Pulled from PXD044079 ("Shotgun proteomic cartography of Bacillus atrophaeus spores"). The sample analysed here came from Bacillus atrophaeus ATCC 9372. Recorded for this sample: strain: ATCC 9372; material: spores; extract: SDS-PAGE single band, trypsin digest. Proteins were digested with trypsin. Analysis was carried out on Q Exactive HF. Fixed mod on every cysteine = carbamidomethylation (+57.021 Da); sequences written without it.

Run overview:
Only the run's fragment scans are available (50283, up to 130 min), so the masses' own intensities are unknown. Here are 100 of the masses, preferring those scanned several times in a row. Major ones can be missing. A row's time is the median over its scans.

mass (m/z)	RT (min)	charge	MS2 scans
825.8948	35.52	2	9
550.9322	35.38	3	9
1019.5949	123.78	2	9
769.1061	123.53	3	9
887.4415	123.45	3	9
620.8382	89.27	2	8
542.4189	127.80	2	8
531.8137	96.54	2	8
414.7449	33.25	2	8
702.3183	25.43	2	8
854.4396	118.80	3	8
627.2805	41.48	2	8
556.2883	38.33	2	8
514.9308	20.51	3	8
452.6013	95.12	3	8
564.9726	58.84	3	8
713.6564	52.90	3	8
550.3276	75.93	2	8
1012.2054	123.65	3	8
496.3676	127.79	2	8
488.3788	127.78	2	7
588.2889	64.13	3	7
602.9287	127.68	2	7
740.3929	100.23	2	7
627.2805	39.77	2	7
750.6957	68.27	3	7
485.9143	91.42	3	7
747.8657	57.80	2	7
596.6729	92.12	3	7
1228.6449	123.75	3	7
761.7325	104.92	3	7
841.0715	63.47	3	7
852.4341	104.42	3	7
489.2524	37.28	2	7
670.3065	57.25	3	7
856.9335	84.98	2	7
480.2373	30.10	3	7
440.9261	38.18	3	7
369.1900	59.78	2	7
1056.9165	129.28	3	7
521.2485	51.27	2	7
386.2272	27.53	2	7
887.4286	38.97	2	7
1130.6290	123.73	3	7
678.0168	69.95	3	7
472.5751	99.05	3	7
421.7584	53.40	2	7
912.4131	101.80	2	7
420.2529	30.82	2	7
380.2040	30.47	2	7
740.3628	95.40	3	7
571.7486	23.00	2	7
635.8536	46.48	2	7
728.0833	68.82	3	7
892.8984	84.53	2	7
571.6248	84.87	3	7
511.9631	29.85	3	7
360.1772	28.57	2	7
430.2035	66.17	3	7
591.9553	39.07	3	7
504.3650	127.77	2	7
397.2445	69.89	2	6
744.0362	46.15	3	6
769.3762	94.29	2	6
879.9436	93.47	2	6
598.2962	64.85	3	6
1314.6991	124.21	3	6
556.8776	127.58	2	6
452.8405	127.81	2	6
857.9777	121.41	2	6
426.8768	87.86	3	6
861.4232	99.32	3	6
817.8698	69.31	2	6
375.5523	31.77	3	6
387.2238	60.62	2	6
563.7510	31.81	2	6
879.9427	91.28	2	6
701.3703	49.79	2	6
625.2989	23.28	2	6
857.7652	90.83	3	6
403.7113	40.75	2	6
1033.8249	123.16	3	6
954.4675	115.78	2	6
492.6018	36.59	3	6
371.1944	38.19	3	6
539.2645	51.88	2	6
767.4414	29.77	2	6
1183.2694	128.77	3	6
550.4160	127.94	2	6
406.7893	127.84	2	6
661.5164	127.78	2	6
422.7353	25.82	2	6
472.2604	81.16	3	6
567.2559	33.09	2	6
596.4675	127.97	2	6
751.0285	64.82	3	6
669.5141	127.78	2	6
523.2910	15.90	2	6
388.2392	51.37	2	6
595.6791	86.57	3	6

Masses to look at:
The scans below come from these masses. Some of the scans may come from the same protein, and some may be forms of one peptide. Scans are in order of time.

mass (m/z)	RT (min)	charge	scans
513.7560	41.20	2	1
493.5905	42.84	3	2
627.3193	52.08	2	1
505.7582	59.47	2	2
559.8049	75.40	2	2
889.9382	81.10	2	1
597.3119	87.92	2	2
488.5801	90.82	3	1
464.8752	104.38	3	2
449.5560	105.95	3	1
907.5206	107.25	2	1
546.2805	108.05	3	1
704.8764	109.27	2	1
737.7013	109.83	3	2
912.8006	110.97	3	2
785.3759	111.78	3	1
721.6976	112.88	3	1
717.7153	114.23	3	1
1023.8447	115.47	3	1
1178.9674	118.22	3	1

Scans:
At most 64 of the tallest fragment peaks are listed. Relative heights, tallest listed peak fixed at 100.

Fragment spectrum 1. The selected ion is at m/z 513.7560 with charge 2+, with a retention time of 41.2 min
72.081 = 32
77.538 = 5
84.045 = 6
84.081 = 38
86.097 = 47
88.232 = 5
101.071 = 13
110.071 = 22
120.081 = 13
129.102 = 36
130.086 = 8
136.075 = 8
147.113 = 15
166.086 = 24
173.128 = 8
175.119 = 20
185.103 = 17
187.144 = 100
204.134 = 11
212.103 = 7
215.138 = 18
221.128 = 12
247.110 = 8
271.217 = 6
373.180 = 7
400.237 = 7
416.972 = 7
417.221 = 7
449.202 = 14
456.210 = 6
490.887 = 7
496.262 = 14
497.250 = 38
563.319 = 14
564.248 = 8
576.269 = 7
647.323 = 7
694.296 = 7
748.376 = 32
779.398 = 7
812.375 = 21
Peak assignments:
mz,ion
175.119,y1 +R
417.221,y3 +NQ
564.248,y4 +M[Oxidation]
812.375,y6 +TF
215.138,b2 +TI
647.323,y5-CH4SO
694.296,y5-NH3
748.376,y6-CH4SO
187.144,a2
84.045,immonium Q-NH3
86.097,immonium L/I
101.071,immonium Q
120.081,immonium F
Top hit: TITFM[Oxidation]NQR
Est. probability: 99%
Runners-up: -
Protein: 3-oxoacyl-(Acyl-carrier-protein) reductase (BATR1942_00935, A0ABM5LTX5)

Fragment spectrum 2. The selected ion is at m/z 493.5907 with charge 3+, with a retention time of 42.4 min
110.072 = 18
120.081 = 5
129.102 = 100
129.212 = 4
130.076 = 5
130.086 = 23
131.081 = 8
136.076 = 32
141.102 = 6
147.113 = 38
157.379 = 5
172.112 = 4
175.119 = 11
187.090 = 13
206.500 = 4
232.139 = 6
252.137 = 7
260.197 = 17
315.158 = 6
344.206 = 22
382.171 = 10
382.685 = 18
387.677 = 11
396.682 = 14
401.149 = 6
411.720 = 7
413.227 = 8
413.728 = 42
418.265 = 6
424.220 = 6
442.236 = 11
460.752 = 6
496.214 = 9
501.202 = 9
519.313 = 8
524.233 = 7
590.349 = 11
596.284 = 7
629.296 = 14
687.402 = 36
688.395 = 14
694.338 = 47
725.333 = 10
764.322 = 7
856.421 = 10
Peak assignments:
mz,ion
147.113,y1 +K
418.265,y4 +TAV
519.313,y5 +T
590.349,y6 +A
687.402,y7 +P
344.206,y7++
501.202,b4
629.296,b5 +K
396.682,b6++ +Y
129.102,y1-H2O
130.086,y1-NH3
387.677,b6-H2O++
136.076,immonium Y
Top hit: M[Oxidation]IE[Dehydrated]EKYPATTAVK
Est. probability: 45%
Runners-up: M[Oxidation]IEE[Dehydrated]KYPATTAVK [45%]; something else [10%]
The fragments leave the site open.
Protein: 3-oxoacyl-(Acyl-carrier-protein) reductase (BATR1942_00935, A0ABM5LTX5)

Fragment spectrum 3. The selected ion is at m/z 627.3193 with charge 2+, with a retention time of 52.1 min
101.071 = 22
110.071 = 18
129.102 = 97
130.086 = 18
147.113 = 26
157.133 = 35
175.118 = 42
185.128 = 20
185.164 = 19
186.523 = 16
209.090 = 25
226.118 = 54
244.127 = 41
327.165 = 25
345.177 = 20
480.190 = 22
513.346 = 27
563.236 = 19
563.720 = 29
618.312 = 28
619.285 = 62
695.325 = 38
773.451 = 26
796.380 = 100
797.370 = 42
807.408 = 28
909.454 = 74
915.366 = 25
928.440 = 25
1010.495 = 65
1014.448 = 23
Peak assignments:
mz,ion
175.118,y1 +R
695.325,y5
796.380,y6 +T
909.454,y7 +I
1010.495,y8 +T
244.127,b2 +DK
345.177,b3 +T
226.118,b2-H2O
327.165,b3-H2O
618.312,parent-H2O++
101.071,immonium Q
Top hit: DKTITFMNQR
Est. probability: 99%
Runners-up: -
Protein: 3-oxoacyl-(Acyl-carrier-protein) reductase (BATR1942_00935, A0ABM5LTX5)

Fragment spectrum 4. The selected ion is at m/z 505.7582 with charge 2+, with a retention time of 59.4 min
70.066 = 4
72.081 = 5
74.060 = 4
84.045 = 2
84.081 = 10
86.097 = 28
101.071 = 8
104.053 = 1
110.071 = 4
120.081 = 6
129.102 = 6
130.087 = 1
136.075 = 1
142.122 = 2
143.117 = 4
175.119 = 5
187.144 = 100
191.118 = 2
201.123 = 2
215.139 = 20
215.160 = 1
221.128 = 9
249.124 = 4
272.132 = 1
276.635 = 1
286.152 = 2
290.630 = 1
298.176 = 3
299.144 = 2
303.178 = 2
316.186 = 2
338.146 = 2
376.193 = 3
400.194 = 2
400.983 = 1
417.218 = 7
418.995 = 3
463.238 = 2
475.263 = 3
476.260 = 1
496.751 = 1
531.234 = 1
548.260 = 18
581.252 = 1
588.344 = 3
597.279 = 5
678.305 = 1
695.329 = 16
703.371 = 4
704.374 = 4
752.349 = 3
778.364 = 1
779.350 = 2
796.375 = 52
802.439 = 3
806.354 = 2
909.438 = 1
Relative to scan 1, the neutral mass is about 16.00 Da lighter. Recurring here: that scan's b2, y1 and y3. Shifted by that mass: that scan's y4 to 548.260, y6 to 796.375.
Peak assignments:
mz,ion
175.119,y1 +R
303.178,y2 +Q
417.218,y3 +N
548.260,y4 +M
695.329,y5 +F
796.375,y6 +T
215.139,b2 +TI
316.186,b3 +T
286.152,y2-NH3
400.194,y3-NH3
531.234,y4-NH3
678.305,y5-NH3
778.364,y6-H2O
779.350,y6-NH3
298.176,b3-H2O
74.060,a1
187.144,a2
496.751,parent-H2O++
221.128,internal TF-CO
249.124,internal TF
84.045,immonium Q-NH3
86.097,immonium L/I
101.071,immonium Q
104.053,immonium M
120.081,immonium F
Top hit: TITFMNQR
Est. probability: 99%
Runners-up: -
Protein: 3-oxoacyl-(Acyl-carrier-protein) reductase (BATR1942_00935, A0ABM5LTX5)
Probable second peptide in the scan: KMAEHIVDLVSNR [z=3] - y3 376.193, y4 475.263, y5 588.344, b5 597.279, y6 703.371, y7 802.439

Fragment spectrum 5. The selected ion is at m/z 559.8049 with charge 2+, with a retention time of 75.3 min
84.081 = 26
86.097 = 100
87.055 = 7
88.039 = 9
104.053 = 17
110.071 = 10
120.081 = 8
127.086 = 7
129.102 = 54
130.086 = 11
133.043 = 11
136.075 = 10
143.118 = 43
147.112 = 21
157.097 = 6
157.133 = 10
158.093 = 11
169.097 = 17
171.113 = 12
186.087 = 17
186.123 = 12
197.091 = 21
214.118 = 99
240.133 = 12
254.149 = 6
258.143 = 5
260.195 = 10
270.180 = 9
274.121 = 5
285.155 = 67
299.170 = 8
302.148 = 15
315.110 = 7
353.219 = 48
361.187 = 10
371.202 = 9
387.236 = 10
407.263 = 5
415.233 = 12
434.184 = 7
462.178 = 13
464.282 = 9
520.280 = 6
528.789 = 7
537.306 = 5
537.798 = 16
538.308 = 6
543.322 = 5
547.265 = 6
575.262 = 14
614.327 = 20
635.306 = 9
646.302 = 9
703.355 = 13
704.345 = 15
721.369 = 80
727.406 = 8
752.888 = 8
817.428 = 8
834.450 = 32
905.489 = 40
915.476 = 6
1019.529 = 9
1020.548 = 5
Peak assignments:
mz,ion
147.112,y1 +K
260.195,y2 +I
407.263,y3 +F
464.282,y4 +G
721.369,y6 +CP
361.187,y6++
834.450,y7 +I
905.489,y8 +A
1019.529,y9 +N
214.118,b2 +VN
285.155,b3 +A
129.102,y1-H2O
130.086,y1-NH3
704.345,y6-NH3
817.428,y7-NH3
197.091,b2-NH3
186.123,a2
158.093,internal NA-CO
186.087,internal NA
274.121,internal IC
299.170,internal NAI
302.148,internal PGF
315.110,internal CPG
415.233,internal PGFI
462.178,internal CPGF
84.081,immonium K-NH3
86.097,immonium L/I
87.055,immonium N
120.081,immonium F
133.043,immonium C(cam)
Top hit: VNAICPGFIK
Est. probability: 99%
Runners-up: -
Protein: 3-oxoacyl-(Acyl-carrier-protein) reductase (BATR1942_00935, A0ABM5LTX5)
Probable second peptide in the scan: GISGLKEMMLGSVSHK [z=3] - b2 171.113, b3 258.143, y3 371.202, y6 614.327, y7 727.406

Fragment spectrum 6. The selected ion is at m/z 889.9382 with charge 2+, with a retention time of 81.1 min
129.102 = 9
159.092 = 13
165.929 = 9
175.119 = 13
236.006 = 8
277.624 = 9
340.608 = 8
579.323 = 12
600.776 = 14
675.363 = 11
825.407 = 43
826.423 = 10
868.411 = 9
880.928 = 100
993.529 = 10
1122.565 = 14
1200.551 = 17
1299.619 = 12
Peak assignments:
mz,ion
175.119,y1 +R
579.323,y5
993.529,y9
1122.565,y10 +E
675.363,y12++ +RA
825.407,y15++ +GNE
1200.551,b11
600.776,b11++
1299.619,b12 +V
880.928,parent-H2O++
Top hit: EGNERAETALEVFASR
Est. probability: 90%
Runners-up: -
Protein: Acetate kinase (ackA, A0ABN3ZCA5)

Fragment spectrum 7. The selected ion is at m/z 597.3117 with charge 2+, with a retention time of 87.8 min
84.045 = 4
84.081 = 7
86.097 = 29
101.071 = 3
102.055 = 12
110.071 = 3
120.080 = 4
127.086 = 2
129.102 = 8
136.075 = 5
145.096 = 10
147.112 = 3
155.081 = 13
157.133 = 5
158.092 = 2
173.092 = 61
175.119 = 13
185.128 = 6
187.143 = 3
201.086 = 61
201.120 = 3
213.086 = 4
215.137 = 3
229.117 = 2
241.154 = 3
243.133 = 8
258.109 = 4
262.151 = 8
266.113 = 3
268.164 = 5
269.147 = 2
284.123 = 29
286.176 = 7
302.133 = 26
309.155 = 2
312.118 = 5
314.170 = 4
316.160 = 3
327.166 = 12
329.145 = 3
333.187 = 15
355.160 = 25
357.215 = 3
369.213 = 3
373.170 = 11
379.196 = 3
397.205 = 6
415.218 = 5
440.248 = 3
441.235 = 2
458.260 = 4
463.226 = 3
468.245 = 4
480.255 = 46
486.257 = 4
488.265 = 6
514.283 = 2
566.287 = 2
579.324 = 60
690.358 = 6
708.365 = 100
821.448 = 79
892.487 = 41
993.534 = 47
Against scan 6, this peptide measures about 585.25 Da lighter. Recurring here: scan 6's y1, y5 and y9.
Peak assignments:
mz,ion
175.119,y1 +R
262.151,y2 +S
333.187,y3 +A
480.255,y4 +F
579.324,y5 +V
708.365,y6 +E
821.448,y7 +L
892.487,y8 +A
993.534,y9 +T
201.086,b2 +AE
302.133,b3 +T
373.170,b4 +A
486.257,b5 +L
158.092,y1-NH3
316.160,y3-NH3
463.226,y4-NH3
690.358,y6-H2O
488.265,y9-H2O++
284.123,b3-H2O
355.160,b4-H2O
468.245,b5-H2O
173.092,a2
458.260,a5
157.133,internal AL-CO
185.128,internal AL
215.137,internal LE-CO
229.117,internal EV
243.133,internal LE
268.164,internal TAL-H2O
286.176,internal TAL
314.170,internal ALE
415.218,internal ETAL
84.045,immonium E-H2O
86.097,immonium L/I
102.055,immonium E
120.080,immonium F
Top hit: AETALEVFASR
Est. probability: 99%
Runners-up: -
Protein: Acetate kinase (ackA, A0ABN3ZCA5)

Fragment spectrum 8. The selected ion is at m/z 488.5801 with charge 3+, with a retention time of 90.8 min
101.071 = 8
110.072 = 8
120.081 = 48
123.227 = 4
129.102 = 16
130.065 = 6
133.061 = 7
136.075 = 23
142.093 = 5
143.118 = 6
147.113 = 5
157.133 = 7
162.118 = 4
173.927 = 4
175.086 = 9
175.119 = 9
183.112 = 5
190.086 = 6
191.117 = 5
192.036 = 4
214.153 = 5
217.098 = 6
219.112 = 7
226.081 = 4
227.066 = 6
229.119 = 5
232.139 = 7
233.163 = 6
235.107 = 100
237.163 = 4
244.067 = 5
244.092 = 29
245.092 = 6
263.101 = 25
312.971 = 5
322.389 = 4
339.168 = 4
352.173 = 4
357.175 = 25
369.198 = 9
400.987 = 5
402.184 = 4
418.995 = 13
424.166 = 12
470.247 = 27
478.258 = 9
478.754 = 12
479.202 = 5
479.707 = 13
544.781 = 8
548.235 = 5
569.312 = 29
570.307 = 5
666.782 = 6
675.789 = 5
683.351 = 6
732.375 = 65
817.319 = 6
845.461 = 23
Peak assignments:
mz,ion
175.119,y1 +R
232.139,y2 +G
369.198,y3 +H
470.247,y4 +T
569.312,y5 +V
732.375,y6 +Y
845.461,y7 +I
544.781,y9++ +DQ
263.101,b2 +DF
352.173,y3-NH3
478.258,y8-H2O++
478.754,y8-NH3++
245.092,b2-H2O
235.107,a2
229.119,internal ID
244.092,internal DQ
357.175,internal IDQ
101.071,immonium Q
110.072,immonium H
120.081,immonium F
136.075,immonium Y
Top hit: DFIDQIYVTHGR
Est. probability: 99%
Runners-up: -
Protein: 3-oxoacyl-(Acyl-carrier-protein) reductase (BATR1942_00935, A0ABM5LTX5)

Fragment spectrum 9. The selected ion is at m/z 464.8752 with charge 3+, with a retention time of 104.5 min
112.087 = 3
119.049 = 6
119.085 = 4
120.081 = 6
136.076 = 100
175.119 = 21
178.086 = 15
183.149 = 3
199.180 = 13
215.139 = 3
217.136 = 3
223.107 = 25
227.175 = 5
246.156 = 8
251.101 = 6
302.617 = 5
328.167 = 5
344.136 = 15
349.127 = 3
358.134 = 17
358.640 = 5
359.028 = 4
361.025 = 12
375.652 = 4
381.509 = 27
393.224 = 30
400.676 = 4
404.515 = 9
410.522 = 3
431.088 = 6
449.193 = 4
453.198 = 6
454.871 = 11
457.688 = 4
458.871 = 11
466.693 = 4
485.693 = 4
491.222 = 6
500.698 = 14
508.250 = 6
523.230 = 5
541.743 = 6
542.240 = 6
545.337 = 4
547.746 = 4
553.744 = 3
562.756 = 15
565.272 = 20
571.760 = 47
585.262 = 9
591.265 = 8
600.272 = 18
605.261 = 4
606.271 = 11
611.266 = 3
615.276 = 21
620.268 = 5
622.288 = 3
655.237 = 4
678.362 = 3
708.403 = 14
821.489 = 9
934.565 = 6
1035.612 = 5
Peak assignments: none made
Top hit: no reliable match

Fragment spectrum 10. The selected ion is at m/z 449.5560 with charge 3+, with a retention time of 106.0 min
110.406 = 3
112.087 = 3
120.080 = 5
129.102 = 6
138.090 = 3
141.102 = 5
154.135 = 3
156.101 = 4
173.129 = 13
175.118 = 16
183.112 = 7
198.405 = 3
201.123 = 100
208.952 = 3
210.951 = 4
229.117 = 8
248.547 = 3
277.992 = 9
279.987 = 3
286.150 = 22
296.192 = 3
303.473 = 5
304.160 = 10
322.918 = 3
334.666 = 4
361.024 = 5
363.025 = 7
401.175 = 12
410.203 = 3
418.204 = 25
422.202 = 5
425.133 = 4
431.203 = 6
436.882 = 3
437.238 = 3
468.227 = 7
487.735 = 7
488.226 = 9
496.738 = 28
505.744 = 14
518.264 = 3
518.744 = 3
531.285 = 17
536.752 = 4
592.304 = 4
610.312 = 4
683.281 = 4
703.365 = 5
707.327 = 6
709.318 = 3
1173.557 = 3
Peak assignments:
mz,ion
175.118,y1 +R
304.160,y2 +E
418.204,y3 +N
410.203,y7++
229.117,b2 +DI
286.150,y2-H2O
401.175,y3-NH3
201.123,a2
112.087,immonium R-NH3
Top hit: DIVEASKEGNER
Est. probability: 90%
Runners-up: -
Protein: Acetate kinase (ackA, A0ABN3ZCA5)

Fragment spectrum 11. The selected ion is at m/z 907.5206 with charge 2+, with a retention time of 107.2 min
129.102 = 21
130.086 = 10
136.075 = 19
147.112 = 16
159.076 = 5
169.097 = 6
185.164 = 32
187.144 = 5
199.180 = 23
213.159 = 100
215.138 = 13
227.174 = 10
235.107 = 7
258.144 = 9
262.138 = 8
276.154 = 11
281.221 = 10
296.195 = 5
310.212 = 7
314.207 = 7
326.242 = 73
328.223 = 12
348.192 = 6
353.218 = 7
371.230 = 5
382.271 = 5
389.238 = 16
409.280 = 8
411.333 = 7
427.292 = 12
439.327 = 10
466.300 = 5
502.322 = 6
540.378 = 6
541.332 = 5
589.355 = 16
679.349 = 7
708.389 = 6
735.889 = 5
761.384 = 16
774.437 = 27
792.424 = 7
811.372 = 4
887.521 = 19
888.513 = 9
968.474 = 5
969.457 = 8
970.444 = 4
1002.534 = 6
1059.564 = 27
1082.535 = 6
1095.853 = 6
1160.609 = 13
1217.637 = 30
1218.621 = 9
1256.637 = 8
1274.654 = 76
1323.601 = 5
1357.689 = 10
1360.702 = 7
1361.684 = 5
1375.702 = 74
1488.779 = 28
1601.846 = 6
Peak assignments:
mz,ion
147.112,y1 +K
276.154,y2 +E
389.238,y3 +I
502.322,y4 +I
589.355,y5 +S
774.437,y7 +GQ
887.521,y8 +L
1002.534,y9 +D
1059.564,y10 +G
1160.609,y11 +T
1217.637,y12 +G
1274.654,y13 +G
1375.702,y14 +T
1488.779,y15 +I
213.159,b2 +LV
326.242,b3 +I
439.327,b4 +I
540.378,b5 +T
129.102,y1-H2O
130.086,y1-NH3
258.144,y2-H2O
371.230,y3-H2O
1256.637,y13-H2O
1357.689,y14-H2O
679.349,y14-H2O++
735.889,y15-H2O++
792.424,y16-H2O++
185.164,a2
411.333,a4
159.076,internal TG
187.144,internal IT-CO
199.180,internal II-CO
215.138,internal IT
227.174,internal II
296.195,internal SII-H2O
310.212,internal IIT-H2O
314.207,internal SII
328.223,internal IIT
427.292,internal VIIT
Top hit: LVIITGGTGDLGQSIIEK
Est. probability: 99%
Runners-up: -
Protein: 3-oxoacyl-(Acyl-carrier-protein) reductase (BATR1942_00935, A0ABM5LTX5)

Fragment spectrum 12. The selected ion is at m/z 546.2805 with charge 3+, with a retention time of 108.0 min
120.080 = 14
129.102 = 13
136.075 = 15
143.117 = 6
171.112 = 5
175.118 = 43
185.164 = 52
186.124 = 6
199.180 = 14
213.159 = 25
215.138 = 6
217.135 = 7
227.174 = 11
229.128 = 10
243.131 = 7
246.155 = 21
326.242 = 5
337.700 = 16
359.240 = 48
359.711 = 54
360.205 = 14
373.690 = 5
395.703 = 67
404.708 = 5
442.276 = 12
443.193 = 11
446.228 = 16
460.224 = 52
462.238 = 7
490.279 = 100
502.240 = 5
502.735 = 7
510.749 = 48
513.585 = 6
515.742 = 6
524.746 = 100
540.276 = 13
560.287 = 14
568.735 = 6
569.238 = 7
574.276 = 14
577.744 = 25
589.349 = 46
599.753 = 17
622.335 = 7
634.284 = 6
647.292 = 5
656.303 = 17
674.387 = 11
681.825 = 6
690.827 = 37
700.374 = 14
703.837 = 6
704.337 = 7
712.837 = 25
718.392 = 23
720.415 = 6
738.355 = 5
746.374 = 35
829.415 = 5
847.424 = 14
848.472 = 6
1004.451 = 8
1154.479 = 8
Peak assignments:
mz,ion
175.118,y1 +R
246.155,y2 +A
359.240,y3 +I
490.279,y4 +M
589.349,y5 +V
718.392,y6 +E
847.424,y7 +E
599.753,y10++ +PTD[Cation:Ca]
656.303,y11++ +I
712.837,y12++ +I
213.159,b2 +VI
326.242,b3 +I
229.128,y2-NH3
700.374,y6-H2O
829.415,y7-H2O
647.292,y11-H2O++
703.837,y12-H2O++
704.337,y12-NH3++
185.164,a2
540.276,parent-H2O+++
199.180,internal II-CO
227.174,internal II
Top hit: VIIIPTDEEVMIAR with a calcium ion in place of two protons (+37.947 Da); the site is not settled
Est. probability: 90%
Runners-up: -
Protein: Acetate kinase (ackA, A0ABN3ZCA5)

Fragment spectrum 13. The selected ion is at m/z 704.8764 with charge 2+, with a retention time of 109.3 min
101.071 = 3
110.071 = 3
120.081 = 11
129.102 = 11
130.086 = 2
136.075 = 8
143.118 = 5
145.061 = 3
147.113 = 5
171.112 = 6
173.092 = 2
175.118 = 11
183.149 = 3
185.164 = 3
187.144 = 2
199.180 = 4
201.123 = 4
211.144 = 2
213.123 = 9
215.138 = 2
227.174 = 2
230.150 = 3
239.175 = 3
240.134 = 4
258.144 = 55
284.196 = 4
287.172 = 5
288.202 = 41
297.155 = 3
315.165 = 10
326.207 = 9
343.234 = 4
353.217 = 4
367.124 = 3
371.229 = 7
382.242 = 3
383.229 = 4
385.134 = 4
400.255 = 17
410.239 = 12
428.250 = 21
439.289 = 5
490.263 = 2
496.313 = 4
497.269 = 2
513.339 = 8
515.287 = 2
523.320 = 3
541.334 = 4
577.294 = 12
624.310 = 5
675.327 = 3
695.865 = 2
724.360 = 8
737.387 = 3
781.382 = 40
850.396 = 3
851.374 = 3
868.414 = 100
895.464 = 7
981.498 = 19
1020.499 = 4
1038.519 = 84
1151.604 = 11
Peak assignments:
mz,ion
175.118,y1 +R
288.202,y2 +L
490.263,y4 +SD
577.294,y5 +S
724.360,y6 +F
781.382,y7 +G
868.414,y8 +S
981.498,y9 +I
1038.519,y10 +G
1151.604,y11 +L
145.061,b2 +SG
258.144,b3 +L
371.229,b4 +L
428.250,b5 +G
541.334,b6 +I
850.396,y8-H2O
1020.499,y10-H2O
240.134,b3-H2O
353.217,b4-H2O
410.239,b5-H2O
523.320,b6-H2O
230.150,a3
343.234,a4
400.255,a5
513.339,a6
695.865,parent-H2O++
143.118,internal GL-CO
171.112,internal GL
199.180,internal LL-CO
201.123,internal IS
227.174,internal LL
284.196,internal GLL
315.165,internal GISG
120.081,immonium F
Top hit: SGLLGISGFSSDLR
Est. probability: 99%
Runners-up: -
Protein: Acetate kinase (ackA, A0ABN3ZCA5)

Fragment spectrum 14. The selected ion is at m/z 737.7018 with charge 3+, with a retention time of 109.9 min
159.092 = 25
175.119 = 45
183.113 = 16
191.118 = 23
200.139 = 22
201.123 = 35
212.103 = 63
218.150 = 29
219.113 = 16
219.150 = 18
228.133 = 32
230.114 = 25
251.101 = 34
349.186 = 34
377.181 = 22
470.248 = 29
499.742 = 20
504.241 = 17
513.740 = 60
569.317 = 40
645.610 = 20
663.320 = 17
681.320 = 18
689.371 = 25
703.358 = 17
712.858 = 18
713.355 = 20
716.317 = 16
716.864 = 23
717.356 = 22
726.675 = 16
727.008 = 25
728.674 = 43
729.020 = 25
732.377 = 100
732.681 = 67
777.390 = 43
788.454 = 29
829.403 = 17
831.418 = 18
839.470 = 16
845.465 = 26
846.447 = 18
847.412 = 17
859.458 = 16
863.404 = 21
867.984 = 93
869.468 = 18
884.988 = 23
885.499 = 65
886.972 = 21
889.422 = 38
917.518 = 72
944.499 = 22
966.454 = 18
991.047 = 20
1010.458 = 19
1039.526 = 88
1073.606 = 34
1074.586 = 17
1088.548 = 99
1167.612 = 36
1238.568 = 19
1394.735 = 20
Against scan 8, this peptide measures about 747.37 Da heavier. Shared peaks include scan 8's y1, y4, y5, y6 and y7. Shifted by that mass: that scan's b2 to 1010.458 (b8 here).
Peak assignments:
mz,ion
175.119,y1 +R
470.248,y4 +THG
569.317,y5 +V
732.377,y6 +Y
845.465,y7 +I
1088.548,y9 +DQ
1010.458,b8
1238.568,b10 +ID
1039.526,y17-H2O++
251.101,a2
504.241,internal FIDQ
Top hit: DYNQVKDFIDQIYVTHGR
Est. probability: 99%
Runners-up: -
Protein: 3-oxoacyl-(Acyl-carrier-protein) reductase (BATR1942_00935, A0ABM5LTX5)

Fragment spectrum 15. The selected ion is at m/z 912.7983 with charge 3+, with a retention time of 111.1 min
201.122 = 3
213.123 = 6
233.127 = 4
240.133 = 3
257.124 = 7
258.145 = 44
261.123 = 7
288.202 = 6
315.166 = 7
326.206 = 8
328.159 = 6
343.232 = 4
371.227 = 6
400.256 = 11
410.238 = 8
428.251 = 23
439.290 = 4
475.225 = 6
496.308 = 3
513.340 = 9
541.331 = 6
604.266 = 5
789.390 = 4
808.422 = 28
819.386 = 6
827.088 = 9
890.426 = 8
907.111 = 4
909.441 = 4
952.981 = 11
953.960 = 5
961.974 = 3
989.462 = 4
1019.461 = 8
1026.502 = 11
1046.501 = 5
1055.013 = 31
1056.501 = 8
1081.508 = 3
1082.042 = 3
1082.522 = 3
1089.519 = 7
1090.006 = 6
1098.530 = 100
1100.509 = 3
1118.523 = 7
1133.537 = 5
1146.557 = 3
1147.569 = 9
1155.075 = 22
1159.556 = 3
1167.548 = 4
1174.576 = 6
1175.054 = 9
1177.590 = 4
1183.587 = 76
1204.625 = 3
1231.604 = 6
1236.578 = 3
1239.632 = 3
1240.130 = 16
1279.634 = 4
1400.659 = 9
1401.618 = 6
Against scan 13, the neutral mass is about 1327.63 Da heavier. Recurring here: that scan's b3, b4, b5 and b6.
Peak assignments:
mz,ion
475.225,y4
604.266,y5 +E
819.386,y7 +SK
890.426,y8 +A
1019.461,y9 +E
1118.523,y10 +V
1231.604,y11 +I
808.422,y14++ +LRD
909.441,y16++ +SD
952.981,y17++ +S
1026.502,y18++ +F
1055.013,y19++ +G
1098.530,y20++ +S
1155.075,y21++ +I
1183.587,y22++ +G
1240.130,y23++ +L
827.088,y23+++
258.145,b3 +SGL
371.227,b4 +L
428.251,b5 +G
541.331,b6 +I
1046.501,y19-NH3++
1089.519,y20-H2O++
1090.006,y20-NH3++
1146.557,y21-NH3++
1174.576,y22-H2O++
1175.054,y22-NH3++
240.133,b3-H2O
410.238,b5-H2O
343.232,a4
400.256,a5
513.340,a6
907.111,parent-NH3+++
201.122,internal IS
315.166,internal KEG
Top hit: SGLLGISGFSSDLRDIVEASKEGNER
Est. probability: 99%
Runners-up: -
Protein: Acetate kinase (ackA, A0ABN3ZCA5)

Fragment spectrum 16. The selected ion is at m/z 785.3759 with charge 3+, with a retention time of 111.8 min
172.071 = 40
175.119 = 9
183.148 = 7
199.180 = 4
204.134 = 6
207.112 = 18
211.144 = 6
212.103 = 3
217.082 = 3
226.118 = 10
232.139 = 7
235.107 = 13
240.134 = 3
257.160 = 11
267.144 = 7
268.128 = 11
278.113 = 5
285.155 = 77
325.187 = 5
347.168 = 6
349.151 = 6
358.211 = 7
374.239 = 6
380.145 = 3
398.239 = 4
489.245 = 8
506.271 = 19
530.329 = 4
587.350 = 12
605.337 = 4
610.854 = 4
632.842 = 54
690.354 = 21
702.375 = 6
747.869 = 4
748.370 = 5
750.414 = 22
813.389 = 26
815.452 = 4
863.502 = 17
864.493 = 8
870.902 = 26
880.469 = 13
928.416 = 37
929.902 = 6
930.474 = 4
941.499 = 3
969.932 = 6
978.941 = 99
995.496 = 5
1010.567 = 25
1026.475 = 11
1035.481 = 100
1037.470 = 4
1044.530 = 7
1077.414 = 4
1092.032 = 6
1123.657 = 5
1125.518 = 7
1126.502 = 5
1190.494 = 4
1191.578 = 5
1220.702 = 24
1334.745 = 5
Peak assignments:
mz,ion
175.119,y1 +R
506.271,y4 +PYA
605.337,y5 +V
880.469,y7 +FQ
995.496,y8 +D
632.842,y10++ +LR
690.354,y11++ +D
747.869,y12++ +D
813.389,y13++ +M
870.902,y14++ +D
928.416,y15++ +D
978.941,y16++ +T
1035.481,y17++ +L
1092.032,y18++ +L
172.071,b2 +NG
285.155,b3 +L
398.239,b4 +L
489.245,y4-NH3
969.932,y16-H2O++
1026.475,y17-H2O++
267.144,b3-H2O
268.128,b3-NH3
257.160,a3
207.112,internal YA-CO
217.082,internal TD
235.107,internal YA
325.187,internal QVP
748.370,y12++ 13C
Top hit: NGLLTDDMDDLRDFQVPYAR
Est. probability: 90%
Runners-up: -
Protein: Malate dehydrogenase (BATR1942_12745, A0ABM5M063)

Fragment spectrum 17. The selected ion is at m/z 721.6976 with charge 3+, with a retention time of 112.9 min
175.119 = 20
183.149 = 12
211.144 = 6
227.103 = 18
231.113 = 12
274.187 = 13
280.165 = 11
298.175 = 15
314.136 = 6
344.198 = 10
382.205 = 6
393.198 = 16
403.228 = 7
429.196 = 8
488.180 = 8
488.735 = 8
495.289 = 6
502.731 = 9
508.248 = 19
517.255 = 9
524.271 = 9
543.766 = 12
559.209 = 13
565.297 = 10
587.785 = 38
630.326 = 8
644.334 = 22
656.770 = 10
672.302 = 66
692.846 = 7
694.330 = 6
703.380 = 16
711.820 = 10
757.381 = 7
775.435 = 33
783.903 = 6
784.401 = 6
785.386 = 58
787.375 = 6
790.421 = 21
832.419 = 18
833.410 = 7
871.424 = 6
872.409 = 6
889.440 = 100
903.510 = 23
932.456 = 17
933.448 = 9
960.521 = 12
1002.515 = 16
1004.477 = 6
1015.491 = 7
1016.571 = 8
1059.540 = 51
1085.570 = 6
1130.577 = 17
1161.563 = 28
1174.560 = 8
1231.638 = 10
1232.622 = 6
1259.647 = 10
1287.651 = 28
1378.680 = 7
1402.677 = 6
Peak assignments:
mz,ion
175.119,y1 +R
274.187,y2 +V
403.228,y3 +E
703.380,y6 +NSV
832.419,y7 +E
889.440,y8 +G
1002.515,y9 +I
1059.540,y10 +G
1130.577,y11 +A
1231.638,y12 +T
1378.680,y13 +F
488.180,b5
559.209,b6 +A
672.302,b7 +I
785.386,b8 +I
932.456,b9 +F
1161.563,b12 +TAG
871.424,y8-H2O
872.409,y8-NH3
1015.491,b10-H2O
Top hit: M[Oxidation]SGVD[Dehydrated]AIIFTAGIGENSVEVR
Est. probability: 55%
Runners-up: M[Oxidation]S[Dehydrated]GVDAIIFTAGIGENSVEVR [35%]
The fragments leave the site open.
Protein: Acetate kinase (ackA, A0ABN3ZCA5)

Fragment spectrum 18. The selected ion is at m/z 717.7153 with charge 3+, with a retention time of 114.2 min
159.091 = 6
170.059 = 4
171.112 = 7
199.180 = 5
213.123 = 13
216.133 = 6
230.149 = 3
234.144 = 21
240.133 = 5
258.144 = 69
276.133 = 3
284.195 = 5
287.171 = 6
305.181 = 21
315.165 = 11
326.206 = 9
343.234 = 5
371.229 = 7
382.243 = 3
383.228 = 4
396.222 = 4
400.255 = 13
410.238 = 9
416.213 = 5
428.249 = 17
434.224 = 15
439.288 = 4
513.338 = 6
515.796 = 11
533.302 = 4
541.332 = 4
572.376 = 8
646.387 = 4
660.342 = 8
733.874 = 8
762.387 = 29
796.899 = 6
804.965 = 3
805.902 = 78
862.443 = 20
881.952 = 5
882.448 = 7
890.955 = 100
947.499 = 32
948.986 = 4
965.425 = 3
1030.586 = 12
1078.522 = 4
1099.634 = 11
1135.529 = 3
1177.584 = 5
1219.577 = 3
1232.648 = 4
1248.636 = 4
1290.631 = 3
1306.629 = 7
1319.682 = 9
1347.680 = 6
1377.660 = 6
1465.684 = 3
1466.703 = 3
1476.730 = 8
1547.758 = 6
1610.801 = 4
Compared with scan 15, this peptide measures about 585.25 Da lighter. Recurring here: that scan's b3, b4, b5 and b6. Moved by the same mass, divided by the ion's charge: that scan's y7 to 234.144 (y2 here), y8 to 305.181 (y3 here), y14++ to 515.796 (y9++ here), y17++ to 660.342 (y12++ here), y18++ to 733.874 (y13++ here).
Peak assignments:
mz,ion
234.144,y2 +SK
305.181,y3 +A
434.224,y4 +E
1030.586,y9
515.796,y9++
1232.648,y11 +SD
1319.682,y12 +S
660.342,y12++
733.874,y13++ +F
762.387,y14++ +G
1610.801,y15 +S
805.902,y15++
862.443,y16++ +I
890.955,y17++ +G
947.499,y18++ +L
258.144,b3 +SGL
371.229,b4 +L
428.249,b5 +G
541.332,b6 +I
216.133,y2-H2O
287.171,y3-H2O
416.213,y4-H2O
796.899,y15-H2O++
881.952,y17-H2O++
882.448,y17-NH3++
240.133,b3-H2O
410.238,b5-H2O
230.149,a3
343.234,a4
400.255,a5
513.338,a6
171.112,internal GL
284.195,internal GLL
315.165,internal GISG
Top hit: SGLLGISGFSSDLRDIVEASK
Est. probability: 99%
Runners-up: -
Protein: Acetate kinase (ackA, A0ABN3ZCA5)

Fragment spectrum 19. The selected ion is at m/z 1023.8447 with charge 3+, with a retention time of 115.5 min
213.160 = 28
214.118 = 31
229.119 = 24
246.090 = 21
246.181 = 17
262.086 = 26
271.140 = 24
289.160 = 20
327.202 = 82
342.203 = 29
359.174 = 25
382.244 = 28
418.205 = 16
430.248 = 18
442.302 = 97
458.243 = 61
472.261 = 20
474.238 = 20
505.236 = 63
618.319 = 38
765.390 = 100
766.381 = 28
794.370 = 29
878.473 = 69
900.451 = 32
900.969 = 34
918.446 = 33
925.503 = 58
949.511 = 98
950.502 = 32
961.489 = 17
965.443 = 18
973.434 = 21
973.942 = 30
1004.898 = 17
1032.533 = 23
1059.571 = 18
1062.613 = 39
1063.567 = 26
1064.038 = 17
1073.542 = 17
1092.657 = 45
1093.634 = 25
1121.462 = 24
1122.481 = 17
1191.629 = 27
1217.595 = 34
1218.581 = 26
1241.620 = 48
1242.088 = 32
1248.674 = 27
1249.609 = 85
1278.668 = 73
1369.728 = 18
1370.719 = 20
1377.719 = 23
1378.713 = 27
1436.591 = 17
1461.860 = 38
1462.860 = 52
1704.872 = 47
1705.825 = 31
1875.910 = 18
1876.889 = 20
Peak assignments:
mz,ion
289.160,y2 +NR
418.205,y3 +E
505.236,y4 +S
618.319,y5 +L
765.390,y6 +F
878.473,y7 +L
949.511,y8 +A
1191.629,y10 +EL
1278.668,y11 +S
1875.910,y17
1249.609,y22++
213.160,b2 +LV
327.202,b3 +N
458.243,b4 +M
1217.595,b22-NH3++
430.248,a4
214.118,internal VN
246.090,internal NM
359.174,internal NMI
Top hit: LVNMIPM[Oxidation]QHLGNPDDVSELALFLSENR picked at isotope +1
Est. probability: 90%
Runners-up: LVNM[Oxidation]IPMQHLGNPDDVSELALFLSENR picked at isotope +1 [5%]
The fragments leave the site open.
Protein: 3-oxoacyl-(Acyl-carrier-protein) reductase (BATR1942_00935, A0ABM5LTX5)

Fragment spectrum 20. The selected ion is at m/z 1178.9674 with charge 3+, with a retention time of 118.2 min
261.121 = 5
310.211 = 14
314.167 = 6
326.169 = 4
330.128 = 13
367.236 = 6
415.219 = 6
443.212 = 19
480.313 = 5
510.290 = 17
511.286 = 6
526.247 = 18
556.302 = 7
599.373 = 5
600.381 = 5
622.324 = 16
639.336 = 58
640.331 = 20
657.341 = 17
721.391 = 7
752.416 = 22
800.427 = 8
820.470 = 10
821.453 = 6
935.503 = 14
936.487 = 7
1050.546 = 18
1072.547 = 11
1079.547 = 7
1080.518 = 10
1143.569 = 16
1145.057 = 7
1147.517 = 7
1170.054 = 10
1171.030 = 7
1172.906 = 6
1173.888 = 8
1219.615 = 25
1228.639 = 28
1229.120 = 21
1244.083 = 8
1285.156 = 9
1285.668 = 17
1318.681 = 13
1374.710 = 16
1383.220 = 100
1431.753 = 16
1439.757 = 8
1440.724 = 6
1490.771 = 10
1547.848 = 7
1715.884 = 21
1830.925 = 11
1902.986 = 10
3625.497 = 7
Peak assignments:
mz,ion
622.324,y6
721.391,y7 +V
820.470,y8 +V
935.503,y9 +D
1072.547,y10 +H
1219.615,y11 +F
1318.681,y12 +V
1431.753,y13 +L
1715.884,y16 +GQV
1830.925,y17 +D
1079.547,y21++
1143.569,y23++ +GA
1228.639,y25++ +GI
1285.156,y26++ +I
1383.220,y28++ +PV
1439.757,y29++ +I
314.167,b3 +IAE
443.212,b4 +E
556.302,b5 +L
657.341,b6 +T
821.453,y15-NH3++
1374.710,y28-NH3++
639.336,b6-H2O
752.416,b7-H2O
310.211,internal IPV
330.128,internal AEE
480.313,internal PVIGI
1285.668,y26++ 13C
Top hit: IAEELTIPVIGIGAGAQADGQVLVFHDVVGYGVAR
Est. probability: 99%
Runners-up: -
Protein: 3-methyl-2-oxobutanoate hydroxymethyltransferase (panB, A0ABM5LXV9)

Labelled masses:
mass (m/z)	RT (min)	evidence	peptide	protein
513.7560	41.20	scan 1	TITFM[Oxidation]NQR	3-oxoacyl-(Acyl-carrier-protein) reductase (A0ABM5LTX5)
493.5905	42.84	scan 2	M[Oxidation]IE[Dehydrated]EKYPATTAVK (site uncertain)	3-oxoacyl-(Acyl-carrier-protein) reductase (A0ABM5LTX5)
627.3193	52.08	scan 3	DKTITFMNQR	3-oxoacyl-(Acyl-carrier-protein) reductase (A0ABM5LTX5)
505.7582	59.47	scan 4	TITFMNQR	3-oxoacyl-(Acyl-carrier-protein) reductase (A0ABM5LTX5)
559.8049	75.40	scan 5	VNAICPGFIK	3-oxoacyl-(Acyl-carrier-protein) reductase (A0ABM5LTX5)
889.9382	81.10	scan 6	EGNERAETALEVFASR	ackA
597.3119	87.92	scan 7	AETALEVFASR	ackA
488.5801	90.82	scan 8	DFIDQIYVTHGR	3-oxoacyl-(Acyl-carrier-protein) reductase (A0ABM5LTX5)
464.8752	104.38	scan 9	not assigned	-
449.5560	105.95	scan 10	DIVEASKEGNER	ackA
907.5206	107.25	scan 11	LVIITGGTGDLGQSIIEK	3-oxoacyl-(Acyl-carrier-protein) reductase (A0ABM5LTX5)
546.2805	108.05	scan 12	VIIIPTDEEVMIAR with a calcium ion in place of two protons (+37.947 Da) (unlocalised)	ackA
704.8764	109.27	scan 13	SGLLGISGFSSDLR	ackA
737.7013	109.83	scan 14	DYNQVKDFIDQIYVTHGR	3-oxoacyl-(Acyl-carrier-protein) reductase (A0ABM5LTX5)
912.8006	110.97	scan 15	SGLLGISGFSSDLRDIVEASKEGNER	ackA
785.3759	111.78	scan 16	NGLLTDDMDDLRDFQVPYAR	Malate dehydrogenase (A0ABM5M063)
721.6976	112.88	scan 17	M[Oxidation]SGVD[Dehydrated]AIIFTAGIGENSVEVR (site uncertain)	ackA
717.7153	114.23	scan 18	SGLLGISGFSSDLRDIVEASK	ackA
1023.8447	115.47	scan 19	LVNMIPM[Oxidation]QHLGNPDDVSELALFLSENR picked at isotope +1 (site uncertain)	3-oxoacyl-(Acyl-carrier-protein) reductase (A0ABM5LTX5)
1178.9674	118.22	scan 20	IAEELTIPVIGIGAGAQADGQVLVFHDVVGYGVAR	panB

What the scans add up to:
- Scans 1, 2, 3, 4, 5, 8, 11, 14 and 19: 8 peptides of 3-oxoacyl-(Acyl-carrier-protein) reductase (BATR1942_00935, A0ABM5LTX5). These scans cover residues 4-21, 42-54, 59-76, 89-98, 173-182 and 194-220 of its 237 residues.
- Scans 6, 7, 10, 12, 13, 15, 17 and 18: 8 peptides of Acetate kinase (ackA, A0ABN3ZCA5). These scans cover residues 270-306, 318-338 and 375-388 of its 395 residues.